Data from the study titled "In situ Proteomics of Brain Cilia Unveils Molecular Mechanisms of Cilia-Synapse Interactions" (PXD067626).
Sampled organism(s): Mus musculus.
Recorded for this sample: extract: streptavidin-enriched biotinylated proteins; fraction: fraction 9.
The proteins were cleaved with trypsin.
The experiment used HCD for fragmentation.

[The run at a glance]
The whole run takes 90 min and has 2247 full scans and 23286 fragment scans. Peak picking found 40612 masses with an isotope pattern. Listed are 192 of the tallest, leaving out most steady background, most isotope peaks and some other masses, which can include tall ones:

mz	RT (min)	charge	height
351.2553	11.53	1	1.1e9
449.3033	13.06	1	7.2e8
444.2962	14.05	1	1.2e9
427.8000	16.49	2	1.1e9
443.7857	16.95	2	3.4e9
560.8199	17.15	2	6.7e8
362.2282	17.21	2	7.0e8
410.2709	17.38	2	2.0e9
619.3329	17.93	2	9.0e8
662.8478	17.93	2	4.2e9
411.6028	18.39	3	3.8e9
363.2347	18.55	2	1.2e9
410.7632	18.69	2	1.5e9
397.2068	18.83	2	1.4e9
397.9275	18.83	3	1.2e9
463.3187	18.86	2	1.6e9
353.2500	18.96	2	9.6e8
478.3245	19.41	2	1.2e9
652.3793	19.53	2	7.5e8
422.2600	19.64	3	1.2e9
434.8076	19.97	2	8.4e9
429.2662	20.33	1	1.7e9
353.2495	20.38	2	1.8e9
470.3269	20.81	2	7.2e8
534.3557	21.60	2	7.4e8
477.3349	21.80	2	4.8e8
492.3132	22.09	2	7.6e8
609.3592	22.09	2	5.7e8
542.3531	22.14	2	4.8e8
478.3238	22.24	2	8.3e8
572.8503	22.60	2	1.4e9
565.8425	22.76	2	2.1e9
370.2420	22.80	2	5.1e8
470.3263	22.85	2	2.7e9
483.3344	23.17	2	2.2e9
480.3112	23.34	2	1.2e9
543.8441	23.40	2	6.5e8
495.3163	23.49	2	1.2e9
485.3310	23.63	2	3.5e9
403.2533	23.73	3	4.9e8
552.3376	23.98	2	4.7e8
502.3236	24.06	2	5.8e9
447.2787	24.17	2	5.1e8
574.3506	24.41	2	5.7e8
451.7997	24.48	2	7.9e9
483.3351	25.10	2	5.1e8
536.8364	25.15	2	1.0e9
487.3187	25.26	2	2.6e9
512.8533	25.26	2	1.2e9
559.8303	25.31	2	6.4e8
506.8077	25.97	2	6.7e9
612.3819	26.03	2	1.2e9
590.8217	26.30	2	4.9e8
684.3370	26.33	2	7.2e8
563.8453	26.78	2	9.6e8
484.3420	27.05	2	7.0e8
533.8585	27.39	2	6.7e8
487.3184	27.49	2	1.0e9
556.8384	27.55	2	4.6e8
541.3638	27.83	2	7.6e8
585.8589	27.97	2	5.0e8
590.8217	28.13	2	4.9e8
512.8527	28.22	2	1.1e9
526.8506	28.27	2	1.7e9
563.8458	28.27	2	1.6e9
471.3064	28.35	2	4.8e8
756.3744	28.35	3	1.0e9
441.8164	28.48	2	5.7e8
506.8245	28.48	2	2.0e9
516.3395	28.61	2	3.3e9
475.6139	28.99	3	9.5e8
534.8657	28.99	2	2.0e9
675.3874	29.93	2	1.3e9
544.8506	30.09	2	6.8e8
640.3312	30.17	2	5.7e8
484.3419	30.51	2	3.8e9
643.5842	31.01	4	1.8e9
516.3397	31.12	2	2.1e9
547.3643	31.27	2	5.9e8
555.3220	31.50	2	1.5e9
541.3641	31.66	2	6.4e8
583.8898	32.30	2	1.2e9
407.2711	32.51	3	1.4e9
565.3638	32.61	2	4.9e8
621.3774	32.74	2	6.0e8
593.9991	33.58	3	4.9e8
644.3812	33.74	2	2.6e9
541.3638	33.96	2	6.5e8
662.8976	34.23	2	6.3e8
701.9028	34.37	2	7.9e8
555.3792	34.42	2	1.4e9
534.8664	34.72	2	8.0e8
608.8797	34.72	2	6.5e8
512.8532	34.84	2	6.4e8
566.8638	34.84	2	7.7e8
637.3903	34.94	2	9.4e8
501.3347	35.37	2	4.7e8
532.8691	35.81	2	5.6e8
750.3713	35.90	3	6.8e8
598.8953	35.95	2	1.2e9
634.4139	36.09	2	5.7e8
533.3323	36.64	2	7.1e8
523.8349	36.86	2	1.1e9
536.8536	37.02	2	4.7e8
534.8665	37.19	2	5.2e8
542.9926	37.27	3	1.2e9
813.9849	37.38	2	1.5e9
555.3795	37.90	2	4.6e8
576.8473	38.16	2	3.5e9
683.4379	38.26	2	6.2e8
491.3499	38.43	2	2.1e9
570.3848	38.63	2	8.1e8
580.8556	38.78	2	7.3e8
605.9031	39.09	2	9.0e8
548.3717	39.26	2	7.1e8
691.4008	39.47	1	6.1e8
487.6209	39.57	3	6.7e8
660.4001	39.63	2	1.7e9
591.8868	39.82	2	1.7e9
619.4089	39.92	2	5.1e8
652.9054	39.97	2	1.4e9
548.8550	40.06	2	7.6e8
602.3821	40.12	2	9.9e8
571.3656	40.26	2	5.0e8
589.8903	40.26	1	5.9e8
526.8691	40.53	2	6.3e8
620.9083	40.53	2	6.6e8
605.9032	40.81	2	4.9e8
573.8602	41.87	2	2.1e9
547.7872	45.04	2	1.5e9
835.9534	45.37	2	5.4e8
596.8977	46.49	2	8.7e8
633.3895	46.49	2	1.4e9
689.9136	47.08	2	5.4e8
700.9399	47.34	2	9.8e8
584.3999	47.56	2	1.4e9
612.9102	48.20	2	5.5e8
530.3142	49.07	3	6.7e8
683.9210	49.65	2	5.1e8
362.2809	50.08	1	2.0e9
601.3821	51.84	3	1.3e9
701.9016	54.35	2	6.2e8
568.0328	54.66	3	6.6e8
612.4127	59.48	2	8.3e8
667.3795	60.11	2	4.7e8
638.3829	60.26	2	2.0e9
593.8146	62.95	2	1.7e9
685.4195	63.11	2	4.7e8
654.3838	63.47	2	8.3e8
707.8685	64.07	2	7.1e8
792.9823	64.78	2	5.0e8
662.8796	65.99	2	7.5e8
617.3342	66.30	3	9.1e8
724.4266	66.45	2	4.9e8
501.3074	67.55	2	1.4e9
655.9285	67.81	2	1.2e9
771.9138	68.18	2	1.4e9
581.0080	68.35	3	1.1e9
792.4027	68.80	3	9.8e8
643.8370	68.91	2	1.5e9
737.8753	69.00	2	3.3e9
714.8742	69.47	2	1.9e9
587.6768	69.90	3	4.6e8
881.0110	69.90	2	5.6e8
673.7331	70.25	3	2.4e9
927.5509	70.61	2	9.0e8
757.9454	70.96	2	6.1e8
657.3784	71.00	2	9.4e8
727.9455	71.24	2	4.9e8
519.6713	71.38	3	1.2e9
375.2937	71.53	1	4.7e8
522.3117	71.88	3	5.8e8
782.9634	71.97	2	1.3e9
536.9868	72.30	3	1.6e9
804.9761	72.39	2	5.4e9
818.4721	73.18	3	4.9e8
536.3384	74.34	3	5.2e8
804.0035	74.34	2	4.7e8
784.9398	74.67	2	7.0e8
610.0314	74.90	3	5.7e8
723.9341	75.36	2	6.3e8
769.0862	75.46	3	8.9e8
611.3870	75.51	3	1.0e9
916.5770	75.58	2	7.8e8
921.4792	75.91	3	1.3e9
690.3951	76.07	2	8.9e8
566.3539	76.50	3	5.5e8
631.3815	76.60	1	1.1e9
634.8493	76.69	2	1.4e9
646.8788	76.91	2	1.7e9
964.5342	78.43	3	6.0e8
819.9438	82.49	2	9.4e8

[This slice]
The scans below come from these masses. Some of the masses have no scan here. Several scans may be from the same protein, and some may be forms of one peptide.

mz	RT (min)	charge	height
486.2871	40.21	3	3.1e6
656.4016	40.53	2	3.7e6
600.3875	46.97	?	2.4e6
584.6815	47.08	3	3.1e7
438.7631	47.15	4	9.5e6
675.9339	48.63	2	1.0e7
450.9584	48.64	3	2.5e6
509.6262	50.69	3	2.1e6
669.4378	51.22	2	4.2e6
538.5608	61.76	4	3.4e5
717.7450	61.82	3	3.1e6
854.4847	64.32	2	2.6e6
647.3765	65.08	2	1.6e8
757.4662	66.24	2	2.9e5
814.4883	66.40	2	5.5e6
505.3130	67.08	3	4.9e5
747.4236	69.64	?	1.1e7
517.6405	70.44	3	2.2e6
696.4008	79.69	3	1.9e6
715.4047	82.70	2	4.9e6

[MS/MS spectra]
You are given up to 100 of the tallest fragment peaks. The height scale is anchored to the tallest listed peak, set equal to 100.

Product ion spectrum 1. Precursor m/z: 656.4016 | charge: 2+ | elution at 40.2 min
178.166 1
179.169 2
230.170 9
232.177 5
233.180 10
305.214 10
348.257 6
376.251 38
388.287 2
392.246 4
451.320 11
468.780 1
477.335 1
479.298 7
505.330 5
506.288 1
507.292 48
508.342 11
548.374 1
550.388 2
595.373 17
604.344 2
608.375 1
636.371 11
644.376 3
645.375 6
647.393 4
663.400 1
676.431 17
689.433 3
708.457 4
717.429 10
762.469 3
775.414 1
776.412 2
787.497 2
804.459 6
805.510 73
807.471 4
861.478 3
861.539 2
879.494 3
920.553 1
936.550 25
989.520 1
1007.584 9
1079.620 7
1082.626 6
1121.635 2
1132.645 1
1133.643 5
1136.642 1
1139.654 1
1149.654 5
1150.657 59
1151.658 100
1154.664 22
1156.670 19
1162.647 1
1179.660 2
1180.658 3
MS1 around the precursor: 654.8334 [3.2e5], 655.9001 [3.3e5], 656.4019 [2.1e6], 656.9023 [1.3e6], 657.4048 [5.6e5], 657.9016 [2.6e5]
Matches: {"[+304.2071]-AMPLSGK[+304.2071]": "99%"}
From: Sacsin (Sacs, Q9JLC8)
Fragment assignments: cleaved tag (305.214), a1 (348.257), b1 (376.251), y1 (451.320), y6++ (468.780), a2 (479.298), b2 (507.292), y2 (508.342), y3 (595.373), b3 (604.344), prec-H2O++ (647.393), a4 (689.433), y4 (708.457), b4 (717.429), y5-H2O (787.497), b5 (804.459), y5 (805.510), b6 (861.478), y6 (936.550)

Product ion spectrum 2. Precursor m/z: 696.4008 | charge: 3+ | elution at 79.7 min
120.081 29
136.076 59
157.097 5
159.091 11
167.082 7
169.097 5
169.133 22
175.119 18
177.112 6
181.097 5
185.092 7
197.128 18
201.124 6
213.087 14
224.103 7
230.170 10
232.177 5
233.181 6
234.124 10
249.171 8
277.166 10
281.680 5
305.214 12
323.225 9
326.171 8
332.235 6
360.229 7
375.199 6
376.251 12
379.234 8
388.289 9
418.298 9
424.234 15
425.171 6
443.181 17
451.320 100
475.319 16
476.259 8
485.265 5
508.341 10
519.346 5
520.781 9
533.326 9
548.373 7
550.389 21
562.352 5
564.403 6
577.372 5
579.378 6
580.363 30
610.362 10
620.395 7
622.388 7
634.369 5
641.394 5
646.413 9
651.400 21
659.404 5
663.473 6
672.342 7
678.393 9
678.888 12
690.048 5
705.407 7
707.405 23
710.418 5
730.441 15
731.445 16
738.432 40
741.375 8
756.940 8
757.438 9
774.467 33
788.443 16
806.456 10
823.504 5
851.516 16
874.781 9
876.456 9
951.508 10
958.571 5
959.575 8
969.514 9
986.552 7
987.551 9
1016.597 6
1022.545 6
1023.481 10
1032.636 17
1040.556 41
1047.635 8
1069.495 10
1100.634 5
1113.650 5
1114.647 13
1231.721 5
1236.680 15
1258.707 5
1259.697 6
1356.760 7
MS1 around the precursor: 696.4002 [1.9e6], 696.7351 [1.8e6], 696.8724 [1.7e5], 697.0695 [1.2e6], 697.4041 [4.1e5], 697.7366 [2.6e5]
Matches: {"[+304.2071]-LDLQPDLYC[+57.0215]LVK[+304.2071] picked at isotope +2": "99%"}
From: Sacsin (Sacs, Q9JLC8)
Fragment assignments: immonium Y (136.076), cleaved tag (305.214), int PDL (326.171), b1 (418.298), y1 (451.320), b2 (533.326), y2 (550.389), b3 (646.413), y3 (663.473), b4-NH3 (757.438), b4 (774.467), y4 (823.504), b6-NH3 (969.514), b6 (986.552), b6 iso1 (987.551)

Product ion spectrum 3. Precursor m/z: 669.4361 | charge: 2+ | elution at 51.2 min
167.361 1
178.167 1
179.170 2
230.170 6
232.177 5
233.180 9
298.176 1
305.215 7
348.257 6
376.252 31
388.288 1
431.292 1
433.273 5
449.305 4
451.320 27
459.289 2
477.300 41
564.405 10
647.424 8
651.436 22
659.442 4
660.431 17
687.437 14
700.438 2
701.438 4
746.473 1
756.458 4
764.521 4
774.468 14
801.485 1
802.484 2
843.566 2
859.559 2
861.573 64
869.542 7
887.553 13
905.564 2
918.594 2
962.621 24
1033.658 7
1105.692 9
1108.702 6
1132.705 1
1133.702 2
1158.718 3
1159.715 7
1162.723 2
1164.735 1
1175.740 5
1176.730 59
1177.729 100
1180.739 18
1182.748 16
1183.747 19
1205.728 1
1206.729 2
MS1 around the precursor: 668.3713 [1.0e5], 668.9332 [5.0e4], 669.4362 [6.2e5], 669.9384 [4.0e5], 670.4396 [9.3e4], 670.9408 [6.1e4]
Matches: {"[+304.2071]-ATPLSIK[+304.2071]": "99%"}
From: Sacsin (Sacs, Q9JLC8)
Fragment assignments: int PLS (298.176), cleaved tag (305.215), a1 (348.257), b1 (376.252), y5++ (431.292), a2 (449.305), y1 (451.320), b2-H2O (459.289), b2 (477.300), y2 (564.405), y3 (651.436), a4 (659.442), prec-H2O++ (660.431), b4 (687.437), a5 (746.473), b5-H2O (756.458), y4 (764.521), b5 (774.468), y5-H2O (843.566), a6 (859.559), y5 (861.573), b6-H2O (869.542), b6 (887.553), y6 (962.621)

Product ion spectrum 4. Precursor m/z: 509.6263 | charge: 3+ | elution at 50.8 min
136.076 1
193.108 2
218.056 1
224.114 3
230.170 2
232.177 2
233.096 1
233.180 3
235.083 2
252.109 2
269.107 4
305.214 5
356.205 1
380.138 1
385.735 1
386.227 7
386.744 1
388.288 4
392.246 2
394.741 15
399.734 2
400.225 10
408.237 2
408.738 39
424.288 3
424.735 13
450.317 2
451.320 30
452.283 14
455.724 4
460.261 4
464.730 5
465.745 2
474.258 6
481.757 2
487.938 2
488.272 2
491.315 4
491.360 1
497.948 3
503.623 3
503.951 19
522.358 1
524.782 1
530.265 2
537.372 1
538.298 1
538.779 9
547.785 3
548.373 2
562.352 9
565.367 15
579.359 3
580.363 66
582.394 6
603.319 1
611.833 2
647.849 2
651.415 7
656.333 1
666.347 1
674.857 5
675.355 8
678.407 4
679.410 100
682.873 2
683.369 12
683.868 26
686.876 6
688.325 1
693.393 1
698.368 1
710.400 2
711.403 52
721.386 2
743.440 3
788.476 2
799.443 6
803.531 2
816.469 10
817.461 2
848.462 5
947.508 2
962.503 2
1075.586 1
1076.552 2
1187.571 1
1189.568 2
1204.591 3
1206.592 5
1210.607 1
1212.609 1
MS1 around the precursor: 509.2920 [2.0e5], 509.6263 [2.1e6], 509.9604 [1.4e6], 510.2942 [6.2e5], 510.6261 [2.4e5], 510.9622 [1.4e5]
Matches: {"[+304.2071]-FLNHMEK[+304.2071]": "99%"}
From: Sacsin (Sacs, Q9JLC8)
Fragment assignments: int NH-CO (224.114), int NH (252.109), int HM (269.107), cleaved tag (305.214), y3++ (356.205), b4-H2O++ (399.734), b4-NH3++ (400.225), b4++ (408.738), a1 (424.288), y4++ (424.735), y1 (451.320), b1 (452.283), b5-NH3++ (465.745), b5++ (474.258), y5++ (481.757), prec-H2O+++ (503.623), prec-NH3+++ (503.951), b6-NH3++ (530.265), a2 (537.372), y6++ (538.298), b6++ (538.779), y2-H2O (562.352), b2 (565.367), y2 (580.363), a3 (651.415), b3 (679.410), y3-H2O (693.393), y3 (711.403), a4 (788.476), b4-NH3 (799.443), b4 (816.469), y4 (848.462), b5 (947.508), y5 (962.503), y6 (1075.586), b6 (1076.552)

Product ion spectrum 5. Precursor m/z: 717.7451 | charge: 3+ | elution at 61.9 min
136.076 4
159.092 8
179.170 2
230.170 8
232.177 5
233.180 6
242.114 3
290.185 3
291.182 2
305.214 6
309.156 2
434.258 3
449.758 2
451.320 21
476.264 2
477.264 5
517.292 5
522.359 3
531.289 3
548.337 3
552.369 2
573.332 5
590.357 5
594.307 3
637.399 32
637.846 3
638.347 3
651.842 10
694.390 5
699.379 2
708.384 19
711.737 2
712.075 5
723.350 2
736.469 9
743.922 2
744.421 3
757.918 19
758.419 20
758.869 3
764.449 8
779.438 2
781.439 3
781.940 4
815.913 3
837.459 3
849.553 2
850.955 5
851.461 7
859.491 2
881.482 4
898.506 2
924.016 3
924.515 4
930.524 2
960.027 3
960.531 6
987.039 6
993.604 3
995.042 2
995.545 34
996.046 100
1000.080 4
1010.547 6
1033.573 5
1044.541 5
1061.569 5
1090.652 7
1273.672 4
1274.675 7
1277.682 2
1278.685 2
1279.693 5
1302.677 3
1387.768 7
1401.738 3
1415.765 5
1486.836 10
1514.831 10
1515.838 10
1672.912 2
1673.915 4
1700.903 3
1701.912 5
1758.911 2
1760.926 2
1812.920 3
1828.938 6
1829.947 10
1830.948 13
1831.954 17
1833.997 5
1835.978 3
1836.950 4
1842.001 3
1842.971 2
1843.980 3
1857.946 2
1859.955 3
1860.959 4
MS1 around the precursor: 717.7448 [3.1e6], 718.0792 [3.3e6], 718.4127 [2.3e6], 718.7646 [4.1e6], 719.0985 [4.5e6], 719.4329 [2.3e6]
Matches: {"[+304.2071]-ERPPNYPGSLVWK[+304.2071]": "99%"}
From: Sacsin (Sacs, Q9JLC8)
Fragment assignments: immonium Y (136.076), immonium W (159.092), int PGS (242.114), cleaved tag (305.214), int PPN (309.156), b1 (434.258), b5++ (449.758), y1 (451.320), b6++ (531.289), b2-NH3 (573.332), b2 (590.357), y2 (637.399), b9++ (651.842), b10-H2O++ (699.379), b10++ (708.384), prec-H2O+++ (711.737), prec-NH3+++ (712.075), y3 (736.469), b11++ (757.918), b11++ iso1 (758.419), y11++ (781.439), y11++ iso1 (781.940), y4 (849.553), b12++ (850.955), b12++ iso1 (851.461), y12++ (859.491), b5-NH3 (881.482), b5 (898.506), y6 (993.604), a6 (1033.573), b6-NH3 (1044.541), b6 (1061.569), y7 (1090.652), a9 (1274.675), b9 (1302.677), a10 (1387.768), b10 (1415.765), a11 (1486.836), b11 (1514.831), b11 iso1 (1515.838), a12 (1672.912), a12 iso1 (1673.915), b12 (1700.903), b12 iso1 (1701.912)

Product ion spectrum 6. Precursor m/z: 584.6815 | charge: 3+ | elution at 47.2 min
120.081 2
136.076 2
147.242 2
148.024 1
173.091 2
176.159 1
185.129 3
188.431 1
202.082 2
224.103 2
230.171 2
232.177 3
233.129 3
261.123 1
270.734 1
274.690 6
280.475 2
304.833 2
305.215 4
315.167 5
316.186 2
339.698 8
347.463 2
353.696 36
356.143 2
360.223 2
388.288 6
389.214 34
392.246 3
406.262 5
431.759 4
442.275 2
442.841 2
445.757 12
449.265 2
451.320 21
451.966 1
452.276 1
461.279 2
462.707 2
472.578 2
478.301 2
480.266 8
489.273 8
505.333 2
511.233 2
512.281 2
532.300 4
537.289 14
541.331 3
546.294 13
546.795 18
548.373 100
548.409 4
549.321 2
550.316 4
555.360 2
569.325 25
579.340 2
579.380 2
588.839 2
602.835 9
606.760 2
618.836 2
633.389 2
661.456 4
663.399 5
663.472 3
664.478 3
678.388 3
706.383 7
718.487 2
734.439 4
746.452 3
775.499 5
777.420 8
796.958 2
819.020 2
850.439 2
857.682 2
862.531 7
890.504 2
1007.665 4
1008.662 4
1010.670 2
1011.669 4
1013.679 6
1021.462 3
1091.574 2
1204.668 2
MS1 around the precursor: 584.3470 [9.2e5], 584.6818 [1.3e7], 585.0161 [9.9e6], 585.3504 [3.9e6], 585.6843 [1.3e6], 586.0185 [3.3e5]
Matches: {"[+304.2071]-TYHALSNLPK[+304.2071]": "99%"}
From: 26S proteasome non-ATPase regulatory subunit 11 (Psmd11, Q8BG32)
Fragment assignments: immonium Y (136.076), int AL (185.129), int SN (202.082), y2++ (274.690), cleaved tag (305.215), int LSN (315.167), b3++ (353.696), b4++ (389.214), b1 (406.262), b5++ (445.757), y1 (451.320), b6-H2O++ (480.266), b6++ (489.273), b7-H2O++ (537.289), a2 (541.331), b7++ (546.294), y2 (548.373), b2 (569.325), b8++ (602.835), y3 (661.456), a3 (678.388), b3 (706.383), y4 (775.499), b4 (777.420), y5 (862.531), b5 (890.504), b7 (1091.574), b8 (1204.668)

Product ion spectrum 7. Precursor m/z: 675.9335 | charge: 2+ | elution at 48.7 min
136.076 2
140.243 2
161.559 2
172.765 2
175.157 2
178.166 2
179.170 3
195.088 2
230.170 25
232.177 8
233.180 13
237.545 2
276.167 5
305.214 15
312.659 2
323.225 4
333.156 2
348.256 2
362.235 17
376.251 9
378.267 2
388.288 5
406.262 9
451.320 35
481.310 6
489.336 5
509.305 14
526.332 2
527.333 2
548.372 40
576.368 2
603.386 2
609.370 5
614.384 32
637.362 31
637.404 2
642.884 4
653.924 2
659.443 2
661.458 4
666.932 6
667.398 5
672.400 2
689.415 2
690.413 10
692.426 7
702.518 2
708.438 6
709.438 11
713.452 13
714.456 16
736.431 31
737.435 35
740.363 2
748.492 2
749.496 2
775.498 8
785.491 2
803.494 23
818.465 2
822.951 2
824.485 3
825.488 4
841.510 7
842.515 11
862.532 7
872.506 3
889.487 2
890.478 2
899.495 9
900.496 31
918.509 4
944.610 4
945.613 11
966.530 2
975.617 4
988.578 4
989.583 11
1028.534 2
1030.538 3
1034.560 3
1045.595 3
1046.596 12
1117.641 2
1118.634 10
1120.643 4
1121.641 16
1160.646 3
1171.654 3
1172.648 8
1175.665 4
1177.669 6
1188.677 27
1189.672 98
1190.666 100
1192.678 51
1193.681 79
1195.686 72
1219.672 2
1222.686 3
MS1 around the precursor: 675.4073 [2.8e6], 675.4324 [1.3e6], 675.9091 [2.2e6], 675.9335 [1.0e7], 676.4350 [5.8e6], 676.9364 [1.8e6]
Compared with scan 6, the neutral mass is about 401.17 Da lighter. Shared peaks include scan 6's y1, y2, y3, y4 and y5. Moved by the same mass: that scan's b4 to 376.251 (b1 here), b5 to 489.336 (b2 here), b7 to 690.413 (b4 here), b8 to 803.494 (b5 here).
Matches: {"[+304.2071]-ALSNLPK[+304.2071]": "80%"}
From: 26S proteasome non-ATPase regulatory subunit 11 (Psmd11, Q8BG32), if the peptide is right
Fragment assignments: cleaved tag (305.214), a1 (348.256), b1 (376.251), y1 (451.320), b2 (489.336), y2 (548.372), b3 (576.368), y3 (661.458), prec-H2O++ (666.932), b4-H2O (672.400), b4 (690.413), y4 (775.498), b5-H2O (785.491), b5 (803.494), y5 (862.532), y6 (975.617)

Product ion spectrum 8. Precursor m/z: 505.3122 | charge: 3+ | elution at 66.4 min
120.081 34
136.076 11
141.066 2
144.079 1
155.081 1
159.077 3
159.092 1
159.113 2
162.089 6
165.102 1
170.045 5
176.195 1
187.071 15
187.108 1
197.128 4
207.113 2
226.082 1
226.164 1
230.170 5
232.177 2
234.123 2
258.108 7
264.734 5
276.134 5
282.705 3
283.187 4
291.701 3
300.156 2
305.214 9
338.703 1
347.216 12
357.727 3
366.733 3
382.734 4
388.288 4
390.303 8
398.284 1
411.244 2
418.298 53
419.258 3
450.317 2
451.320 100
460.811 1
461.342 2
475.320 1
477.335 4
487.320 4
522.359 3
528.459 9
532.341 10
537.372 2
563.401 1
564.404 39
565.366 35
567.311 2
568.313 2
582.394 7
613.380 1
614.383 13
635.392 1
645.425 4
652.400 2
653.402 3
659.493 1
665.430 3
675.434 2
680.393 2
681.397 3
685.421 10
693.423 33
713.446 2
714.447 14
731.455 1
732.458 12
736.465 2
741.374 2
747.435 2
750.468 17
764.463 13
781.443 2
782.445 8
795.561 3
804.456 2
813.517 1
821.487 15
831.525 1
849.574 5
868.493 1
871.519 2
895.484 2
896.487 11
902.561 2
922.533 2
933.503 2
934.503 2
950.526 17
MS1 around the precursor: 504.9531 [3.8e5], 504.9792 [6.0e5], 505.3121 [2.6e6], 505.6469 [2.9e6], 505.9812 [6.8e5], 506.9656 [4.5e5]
Matches: {"[+304.2071]-LFQAGELK[+304.2071]": "99%"}
From: Annexin A5 (Anxa5, P48036)
Fragment assignments: immonium F (120.081), int GE-CO (159.077), int GE (187.071), y1++ (226.164), int AGE (258.108), int FQ (276.134), y2++ (282.705), int GEL (300.156), cleaved tag (305.214), y4-H2O++ (366.733), a1 (390.303), b1 (418.298), y1 (451.320), a2 (537.372), y2 (564.404), b2 (565.366), a3 (665.430), y3-H2O (675.434), b3 (693.423), y4-H2O (732.458), a4 (736.465), b4-NH3 (747.435), y4 (750.468), b4 (764.463), b5-NH3 (804.456), b5 (821.487), a6 (922.533), b6-NH3 (933.503), b6-NH3 iso1 (934.503), b6 (950.526)

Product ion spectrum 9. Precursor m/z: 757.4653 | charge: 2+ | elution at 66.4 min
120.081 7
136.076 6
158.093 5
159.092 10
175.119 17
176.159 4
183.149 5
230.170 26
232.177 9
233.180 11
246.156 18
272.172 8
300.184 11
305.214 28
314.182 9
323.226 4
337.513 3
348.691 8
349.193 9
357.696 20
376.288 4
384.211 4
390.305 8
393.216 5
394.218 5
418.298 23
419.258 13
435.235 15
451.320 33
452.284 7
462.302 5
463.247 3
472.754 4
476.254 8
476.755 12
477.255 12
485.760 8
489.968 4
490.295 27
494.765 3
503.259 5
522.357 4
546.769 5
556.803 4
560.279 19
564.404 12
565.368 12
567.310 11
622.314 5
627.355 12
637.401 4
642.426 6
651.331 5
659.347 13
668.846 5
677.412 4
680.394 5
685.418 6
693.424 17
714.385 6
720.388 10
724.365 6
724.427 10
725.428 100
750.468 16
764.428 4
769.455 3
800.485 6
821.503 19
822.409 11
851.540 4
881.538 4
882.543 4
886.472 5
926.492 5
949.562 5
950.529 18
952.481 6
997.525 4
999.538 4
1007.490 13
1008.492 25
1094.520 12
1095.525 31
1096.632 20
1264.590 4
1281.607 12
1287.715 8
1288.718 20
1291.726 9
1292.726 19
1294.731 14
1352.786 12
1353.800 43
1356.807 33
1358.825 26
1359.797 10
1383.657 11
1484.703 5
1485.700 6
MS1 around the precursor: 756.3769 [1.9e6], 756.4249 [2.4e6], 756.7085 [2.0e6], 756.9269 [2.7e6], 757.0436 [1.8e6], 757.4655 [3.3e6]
The same neutral mass as scan 8, in a different charge state and at about the same time. The peaks in common include scan 8's b1, b2, b3, b6, y1, y2 and y4.
Matches: {"[+304.2071]-LFQAGELK[+304.2071]": "99%"}
From: Annexin A5 (Anxa5, P48036)
Fragment assignments: immonium F (120.081), cleaved tag (305.214), a1 (390.305), b1 (418.298), y1 (451.320), y2 (564.404), b2 (565.368), b3 (693.424), y4 (750.468), y5 (821.503), y6 (949.562), b6 (950.529), y7 (1096.632)

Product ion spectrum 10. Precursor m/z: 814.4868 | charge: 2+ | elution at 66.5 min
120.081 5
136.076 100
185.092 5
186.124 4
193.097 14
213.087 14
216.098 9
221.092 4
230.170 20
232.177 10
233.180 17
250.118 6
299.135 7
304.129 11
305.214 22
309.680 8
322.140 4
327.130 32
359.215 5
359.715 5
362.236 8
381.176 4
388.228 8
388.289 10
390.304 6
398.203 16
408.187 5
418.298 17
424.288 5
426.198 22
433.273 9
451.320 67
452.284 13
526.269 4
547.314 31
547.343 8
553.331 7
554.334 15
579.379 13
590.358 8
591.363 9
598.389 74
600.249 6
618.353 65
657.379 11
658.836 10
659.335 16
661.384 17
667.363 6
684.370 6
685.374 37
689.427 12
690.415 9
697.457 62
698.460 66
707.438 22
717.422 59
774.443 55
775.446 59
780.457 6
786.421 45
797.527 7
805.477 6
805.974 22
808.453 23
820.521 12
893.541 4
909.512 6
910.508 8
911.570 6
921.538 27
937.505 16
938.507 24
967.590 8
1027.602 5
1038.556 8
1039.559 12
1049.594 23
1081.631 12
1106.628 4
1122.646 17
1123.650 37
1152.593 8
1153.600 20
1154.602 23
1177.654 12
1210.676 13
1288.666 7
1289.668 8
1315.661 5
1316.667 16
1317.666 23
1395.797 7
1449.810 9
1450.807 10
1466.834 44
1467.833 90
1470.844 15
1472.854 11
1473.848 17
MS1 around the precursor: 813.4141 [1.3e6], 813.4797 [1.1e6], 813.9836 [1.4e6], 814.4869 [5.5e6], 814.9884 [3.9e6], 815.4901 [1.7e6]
Matches: {"[+304.2071]-LENFIQQK[+304.2071]": "99%"}
From: Sacsin (Sacs, Q9JLC8)
Fragment assignments: immonium F (120.081), cleaved tag (305.214), a1 (390.304), b1 (418.298), y1 (451.320), b2 (547.343), y2 (579.379), b3 (661.384), y3-H2O (689.427), y3-NH3 (690.415), y3 (707.438), a4 (780.457), prec-H2O++ (805.477), prec-NH3++ (805.974), b4 (808.453), y4 (820.521), a5 (893.541), b5 (921.538), y5 (967.590), b6 (1049.594), y6 (1081.631), b7 (1177.654), y7 (1210.676)

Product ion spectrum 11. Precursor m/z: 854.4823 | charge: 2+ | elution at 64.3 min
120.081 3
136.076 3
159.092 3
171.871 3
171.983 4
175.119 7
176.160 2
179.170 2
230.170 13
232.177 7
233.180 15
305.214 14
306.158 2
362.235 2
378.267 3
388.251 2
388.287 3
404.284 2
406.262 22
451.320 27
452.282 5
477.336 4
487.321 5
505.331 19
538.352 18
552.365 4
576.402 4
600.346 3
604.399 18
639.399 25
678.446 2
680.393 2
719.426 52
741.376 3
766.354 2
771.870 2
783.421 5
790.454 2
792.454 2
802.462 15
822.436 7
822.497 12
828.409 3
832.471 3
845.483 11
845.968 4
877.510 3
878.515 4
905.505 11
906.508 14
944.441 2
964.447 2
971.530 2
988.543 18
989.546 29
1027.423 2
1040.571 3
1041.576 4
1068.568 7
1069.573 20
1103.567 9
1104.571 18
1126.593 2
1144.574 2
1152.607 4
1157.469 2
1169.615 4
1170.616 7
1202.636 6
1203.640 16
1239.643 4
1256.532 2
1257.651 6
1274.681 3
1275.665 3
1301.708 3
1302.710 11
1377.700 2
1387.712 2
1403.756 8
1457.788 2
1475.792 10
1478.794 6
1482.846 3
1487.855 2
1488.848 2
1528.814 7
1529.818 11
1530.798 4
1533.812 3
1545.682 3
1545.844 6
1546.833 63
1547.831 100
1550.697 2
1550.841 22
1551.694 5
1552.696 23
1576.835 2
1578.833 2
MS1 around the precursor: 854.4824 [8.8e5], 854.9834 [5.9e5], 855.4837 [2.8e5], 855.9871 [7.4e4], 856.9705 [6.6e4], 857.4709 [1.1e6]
Matches: {"[+304.2071]-TVVDWYTSK[+304.2071] picked at isotope +1": "99%"}
From: Sacsin (Sacs, Q9JLC8)
Fragment assignments: immonium Y (136.076), immonium W (159.092), cleaved tag (305.214), a1 (378.267), b1 (406.262), y1 (451.320), a2 (477.336), b2-H2O (487.321), b2 (505.331), y2 (538.352), a3 (576.402), b3 (604.399), y3 (639.399), b4 (719.426), y4 (802.462), a5 (877.510), a5 iso1 (878.515), b5 (905.505), b5 iso1 (906.508), y5 (988.543), y5 iso1 (989.546), a6 (1040.571), a6 iso1 (1041.576), b6 (1068.568), b6 iso1 (1069.573), y6 (1103.567), y6 iso1 (1104.571), b7 (1169.615), b7 iso1 (1170.616), y7 (1202.636), y7 iso1 (1203.640), y8 (1301.708), y8 iso1 (1302.710)

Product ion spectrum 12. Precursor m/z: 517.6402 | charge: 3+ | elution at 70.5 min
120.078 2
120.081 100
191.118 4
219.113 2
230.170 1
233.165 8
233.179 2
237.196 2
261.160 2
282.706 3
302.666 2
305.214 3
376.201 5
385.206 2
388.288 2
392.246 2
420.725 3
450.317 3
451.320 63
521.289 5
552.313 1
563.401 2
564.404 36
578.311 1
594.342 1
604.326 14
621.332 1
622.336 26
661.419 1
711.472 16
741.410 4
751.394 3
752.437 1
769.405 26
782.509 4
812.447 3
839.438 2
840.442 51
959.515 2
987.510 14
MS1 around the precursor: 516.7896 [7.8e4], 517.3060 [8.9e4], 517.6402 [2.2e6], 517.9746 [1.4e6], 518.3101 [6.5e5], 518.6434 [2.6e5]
Matches: {"[+304.2071]-SETFAFLK[+304.2071]": "99%"}
From: Sacsin (Sacs, Q9JLC8)
Fragment assignments: immonium F (120.081), int FA-CO (191.118), int FA (219.113), int FL-CO (233.165), int FL (261.160), y2++ (282.706), cleaved tag (305.214), b1 (392.246), y1 (451.320), b2 (521.289), y2 (564.404), a3 (594.342), b3-H2O (604.326), b3 (622.336), y3 (711.472), a4 (741.410), b4-H2O (751.394), b4 (769.405), y4 (782.509), a5 (812.447), b5 (840.442), a6 (959.515), b6 (987.510)

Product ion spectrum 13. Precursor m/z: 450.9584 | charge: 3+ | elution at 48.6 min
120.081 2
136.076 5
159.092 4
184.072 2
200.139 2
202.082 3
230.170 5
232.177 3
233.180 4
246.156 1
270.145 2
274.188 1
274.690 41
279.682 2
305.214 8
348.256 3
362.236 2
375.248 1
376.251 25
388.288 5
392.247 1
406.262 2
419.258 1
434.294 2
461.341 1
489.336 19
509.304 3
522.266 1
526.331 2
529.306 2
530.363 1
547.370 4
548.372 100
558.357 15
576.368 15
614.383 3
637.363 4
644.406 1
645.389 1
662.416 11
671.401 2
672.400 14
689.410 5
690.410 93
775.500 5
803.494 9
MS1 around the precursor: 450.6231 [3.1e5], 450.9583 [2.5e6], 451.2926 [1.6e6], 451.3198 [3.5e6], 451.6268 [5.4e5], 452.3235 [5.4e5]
Relative to scan 6, the neutral mass is about 401.17 Da lighter. Recurring here: scan 6's y2, y2++ and y4. Moved by the same mass: that scan's b4 to 376.251 (b1 here), b5 to 489.336 (b2 here), b7 to 690.410 (b4 here), b8 to 803.494 (b5 here).
Matches: {"[+304.2071]-ALSNLPK[+304.2071]": "95%"}
From: 26S proteasome non-ATPase regulatory subunit 11 (Psmd11, Q8BG32)
Fragment assignments: int SN-H2O (184.072), int SN (202.082), y2++ (274.690), cleaved tag (305.214), a1 (348.256), b1 (376.251), y1-NH3 (434.294), a2 (461.341), b2 (489.336), y2-H2O (530.363), y2 (548.372), b3-H2O (558.357), b3 (576.368), a4 (662.416), b4-H2O (672.400), b4 (690.410), y4 (775.500), b5 (803.494)

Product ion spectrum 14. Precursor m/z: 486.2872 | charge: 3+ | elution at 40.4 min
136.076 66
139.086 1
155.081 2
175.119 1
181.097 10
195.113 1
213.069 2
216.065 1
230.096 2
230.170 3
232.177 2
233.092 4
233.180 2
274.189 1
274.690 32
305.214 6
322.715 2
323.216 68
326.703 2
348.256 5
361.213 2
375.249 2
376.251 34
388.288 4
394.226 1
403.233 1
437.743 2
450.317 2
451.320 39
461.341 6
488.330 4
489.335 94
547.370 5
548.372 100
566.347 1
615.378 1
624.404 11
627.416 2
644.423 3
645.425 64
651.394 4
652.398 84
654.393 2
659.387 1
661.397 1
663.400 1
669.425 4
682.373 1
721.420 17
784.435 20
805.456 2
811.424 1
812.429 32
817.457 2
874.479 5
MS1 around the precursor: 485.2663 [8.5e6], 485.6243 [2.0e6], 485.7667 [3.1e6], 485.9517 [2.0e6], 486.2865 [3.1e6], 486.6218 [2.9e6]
Matches: {"[+304.2071]-AIYC[+57.0215]PPK[+304.2071]": "99%"}
From: 26S proteasome non-ATPase regulatory subunit 11 (Psmd11, Q8BG32)
Fragment assignments: immonium Y (136.076), int PP (195.113), y2++ (274.690), cleaved tag (305.214), y3++ (323.216), a1 (348.256), b1 (376.251), y4++ (403.233), y1 (451.320), a2 (461.341), b2 (489.335), y2 (548.372), a3 (624.404), y3-H2O (627.416), y3 (645.425), b3 (652.398), a4 (784.435), y4 (805.456), b4 (812.429)

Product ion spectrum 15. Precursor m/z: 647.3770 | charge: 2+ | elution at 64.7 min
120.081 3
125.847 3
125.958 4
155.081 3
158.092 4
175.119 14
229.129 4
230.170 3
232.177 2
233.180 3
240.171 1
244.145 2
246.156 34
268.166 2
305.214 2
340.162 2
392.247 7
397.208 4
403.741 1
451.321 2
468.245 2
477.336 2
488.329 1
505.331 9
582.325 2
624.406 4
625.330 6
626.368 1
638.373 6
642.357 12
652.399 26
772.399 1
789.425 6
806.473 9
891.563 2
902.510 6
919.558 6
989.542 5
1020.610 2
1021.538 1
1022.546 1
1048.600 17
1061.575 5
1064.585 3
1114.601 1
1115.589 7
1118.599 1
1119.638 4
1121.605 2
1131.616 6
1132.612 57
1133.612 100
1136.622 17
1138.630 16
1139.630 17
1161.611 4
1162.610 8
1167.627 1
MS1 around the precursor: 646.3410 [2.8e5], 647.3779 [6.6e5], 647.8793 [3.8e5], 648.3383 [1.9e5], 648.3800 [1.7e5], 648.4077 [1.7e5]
Matches: {"[+304.2071]-SLFPGLEAR": "99%"}
From: Sacsin (Sacs, Q9JLC8)
Fragment assignments: immonium F (120.081), y1-NH3 (158.092), y1 (175.119), y2-NH3 (229.129), y2 (246.156), int PGL (268.166), cleaved tag (305.214), b1 (392.247), int PGLE (397.208), int PGLEA (468.245), a2 (477.336), b2 (505.331), a3 (624.406), y6-NH3 (625.330), prec-H2O++ (638.373), y6 (642.357), b3 (652.399), y7-NH3 (772.399), y7 (789.425), b5 (806.473), a6 (891.563), y8 (902.510), b6 (919.558), a7 (1020.610), b7 (1048.600), b8 (1119.638)

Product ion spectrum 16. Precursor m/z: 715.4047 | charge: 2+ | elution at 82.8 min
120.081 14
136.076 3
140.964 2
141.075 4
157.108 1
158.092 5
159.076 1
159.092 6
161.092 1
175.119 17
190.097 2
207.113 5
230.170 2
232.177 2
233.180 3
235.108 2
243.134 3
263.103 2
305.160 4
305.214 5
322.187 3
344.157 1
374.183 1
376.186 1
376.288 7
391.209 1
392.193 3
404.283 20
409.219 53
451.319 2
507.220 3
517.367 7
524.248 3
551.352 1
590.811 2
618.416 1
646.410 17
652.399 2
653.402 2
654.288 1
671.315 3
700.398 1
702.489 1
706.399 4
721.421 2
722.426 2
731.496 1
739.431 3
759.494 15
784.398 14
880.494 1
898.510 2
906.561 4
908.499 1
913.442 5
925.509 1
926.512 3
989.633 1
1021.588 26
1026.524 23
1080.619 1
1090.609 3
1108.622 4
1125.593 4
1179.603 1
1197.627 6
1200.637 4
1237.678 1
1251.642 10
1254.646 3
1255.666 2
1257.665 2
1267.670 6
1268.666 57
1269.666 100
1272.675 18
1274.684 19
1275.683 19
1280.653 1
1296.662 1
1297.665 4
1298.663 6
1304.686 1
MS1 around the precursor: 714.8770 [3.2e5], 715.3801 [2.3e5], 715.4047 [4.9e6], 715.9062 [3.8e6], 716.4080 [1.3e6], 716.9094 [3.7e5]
Matches: {"[+304.2071]-VLELFDSFR": "99%"}
From: Sacsin (Sacs, Q9JLC8)
Fragment assignments: immonium F (120.081), y1-H2O (157.108), y1-NH3 (158.092), y1 (175.119), int SF-CO (207.113), int SF (235.108), int LE (243.134), int FD (263.103), y2-NH3 (305.160), cleaved tag (305.214), y2 (322.187), int LFD (376.186), a1 (376.288), y3-H2O (391.209), y3-NH3 (392.193), b1 (404.283), y3 (409.219), y4-NH3 (507.220), b2 (517.367), y4 (524.248), a3 (618.416), b3 (646.410), y5-NH3 (654.288), y5 (671.315), prec-H2O++ (706.399), a4 (731.496), b4 (759.494), y6 (784.398), b5 (906.561), y7 (913.442), b6 (1021.588), y8 (1026.524), a7 (1080.619), b7-H2O (1090.609), b7 (1108.622), b8-H2O (1237.678)

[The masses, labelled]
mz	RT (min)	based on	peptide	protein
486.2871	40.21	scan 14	[+304.2071]-AIYC[+57.0215]PPK[+304.2071]	Psmd11
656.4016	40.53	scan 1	[+304.2071]-AMPLSGK[+304.2071]	Sacs
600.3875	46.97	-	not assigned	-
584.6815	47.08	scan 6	[+304.2071]-TYHALSNLPK[+304.2071]	Psmd11
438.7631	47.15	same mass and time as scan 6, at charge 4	[+304.2071]-TYHALSNLPK[+304.2071]	Psmd11
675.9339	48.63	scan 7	[+304.2071]-ALSNLPK[+304.2071] (uncertain)	Psmd11, if the peptide is right
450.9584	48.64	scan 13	[+304.2071]-ALSNLPK[+304.2071]	Psmd11
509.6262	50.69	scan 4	[+304.2071]-FLNHMEK[+304.2071]	Sacs
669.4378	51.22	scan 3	[+304.2071]-ATPLSIK[+304.2071]	Sacs
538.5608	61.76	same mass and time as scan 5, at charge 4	[+304.2071]-ERPPNYPGSLVWK[+304.2071]	Sacs
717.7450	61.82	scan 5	[+304.2071]-ERPPNYPGSLVWK[+304.2071]	Sacs
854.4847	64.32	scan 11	[+304.2071]-TVVDWYTSK[+304.2071] picked at isotope +1	Sacs
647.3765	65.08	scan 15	[+304.2071]-SLFPGLEAR	Sacs
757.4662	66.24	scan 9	[+304.2071]-LFQAGELK[+304.2071]	Anxa5
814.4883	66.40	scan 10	[+304.2071]-LENFIQQK[+304.2071]	Sacs
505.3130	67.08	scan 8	[+304.2071]-LFQAGELK[+304.2071]	Anxa5
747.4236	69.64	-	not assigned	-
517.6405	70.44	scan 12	[+304.2071]-SETFAFLK[+304.2071]	Sacs
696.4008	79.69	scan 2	[+304.2071]-LDLQPDLYC[+57.0215]LVK[+304.2071] picked at isotope +2	Sacs
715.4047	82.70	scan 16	[+304.2071]-VLELFDSFR	Sacs

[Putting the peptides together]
- Scans 1, 2, 3, 4, 5, 10, 11, 12, 15 and 16: 10 peptides of Sacsin (Sacs, Q9JLC8). These scans cover residues 292-300, 423-429, 701-709, 1164-1176, 1232-1240, 2742-2748, 2970-2981, 3713-3719, 4072-4079 and 4574-4581 of its 4582 residues.
- Scans 6, 13 and 14: 3 peptides of 26S proteasome non-ATPase regulatory subunit 11 (Psmd11, Q8BG32). These scans cover residues 176-185 and 199-205 of its 422 residues. Scan 7 may belong here too.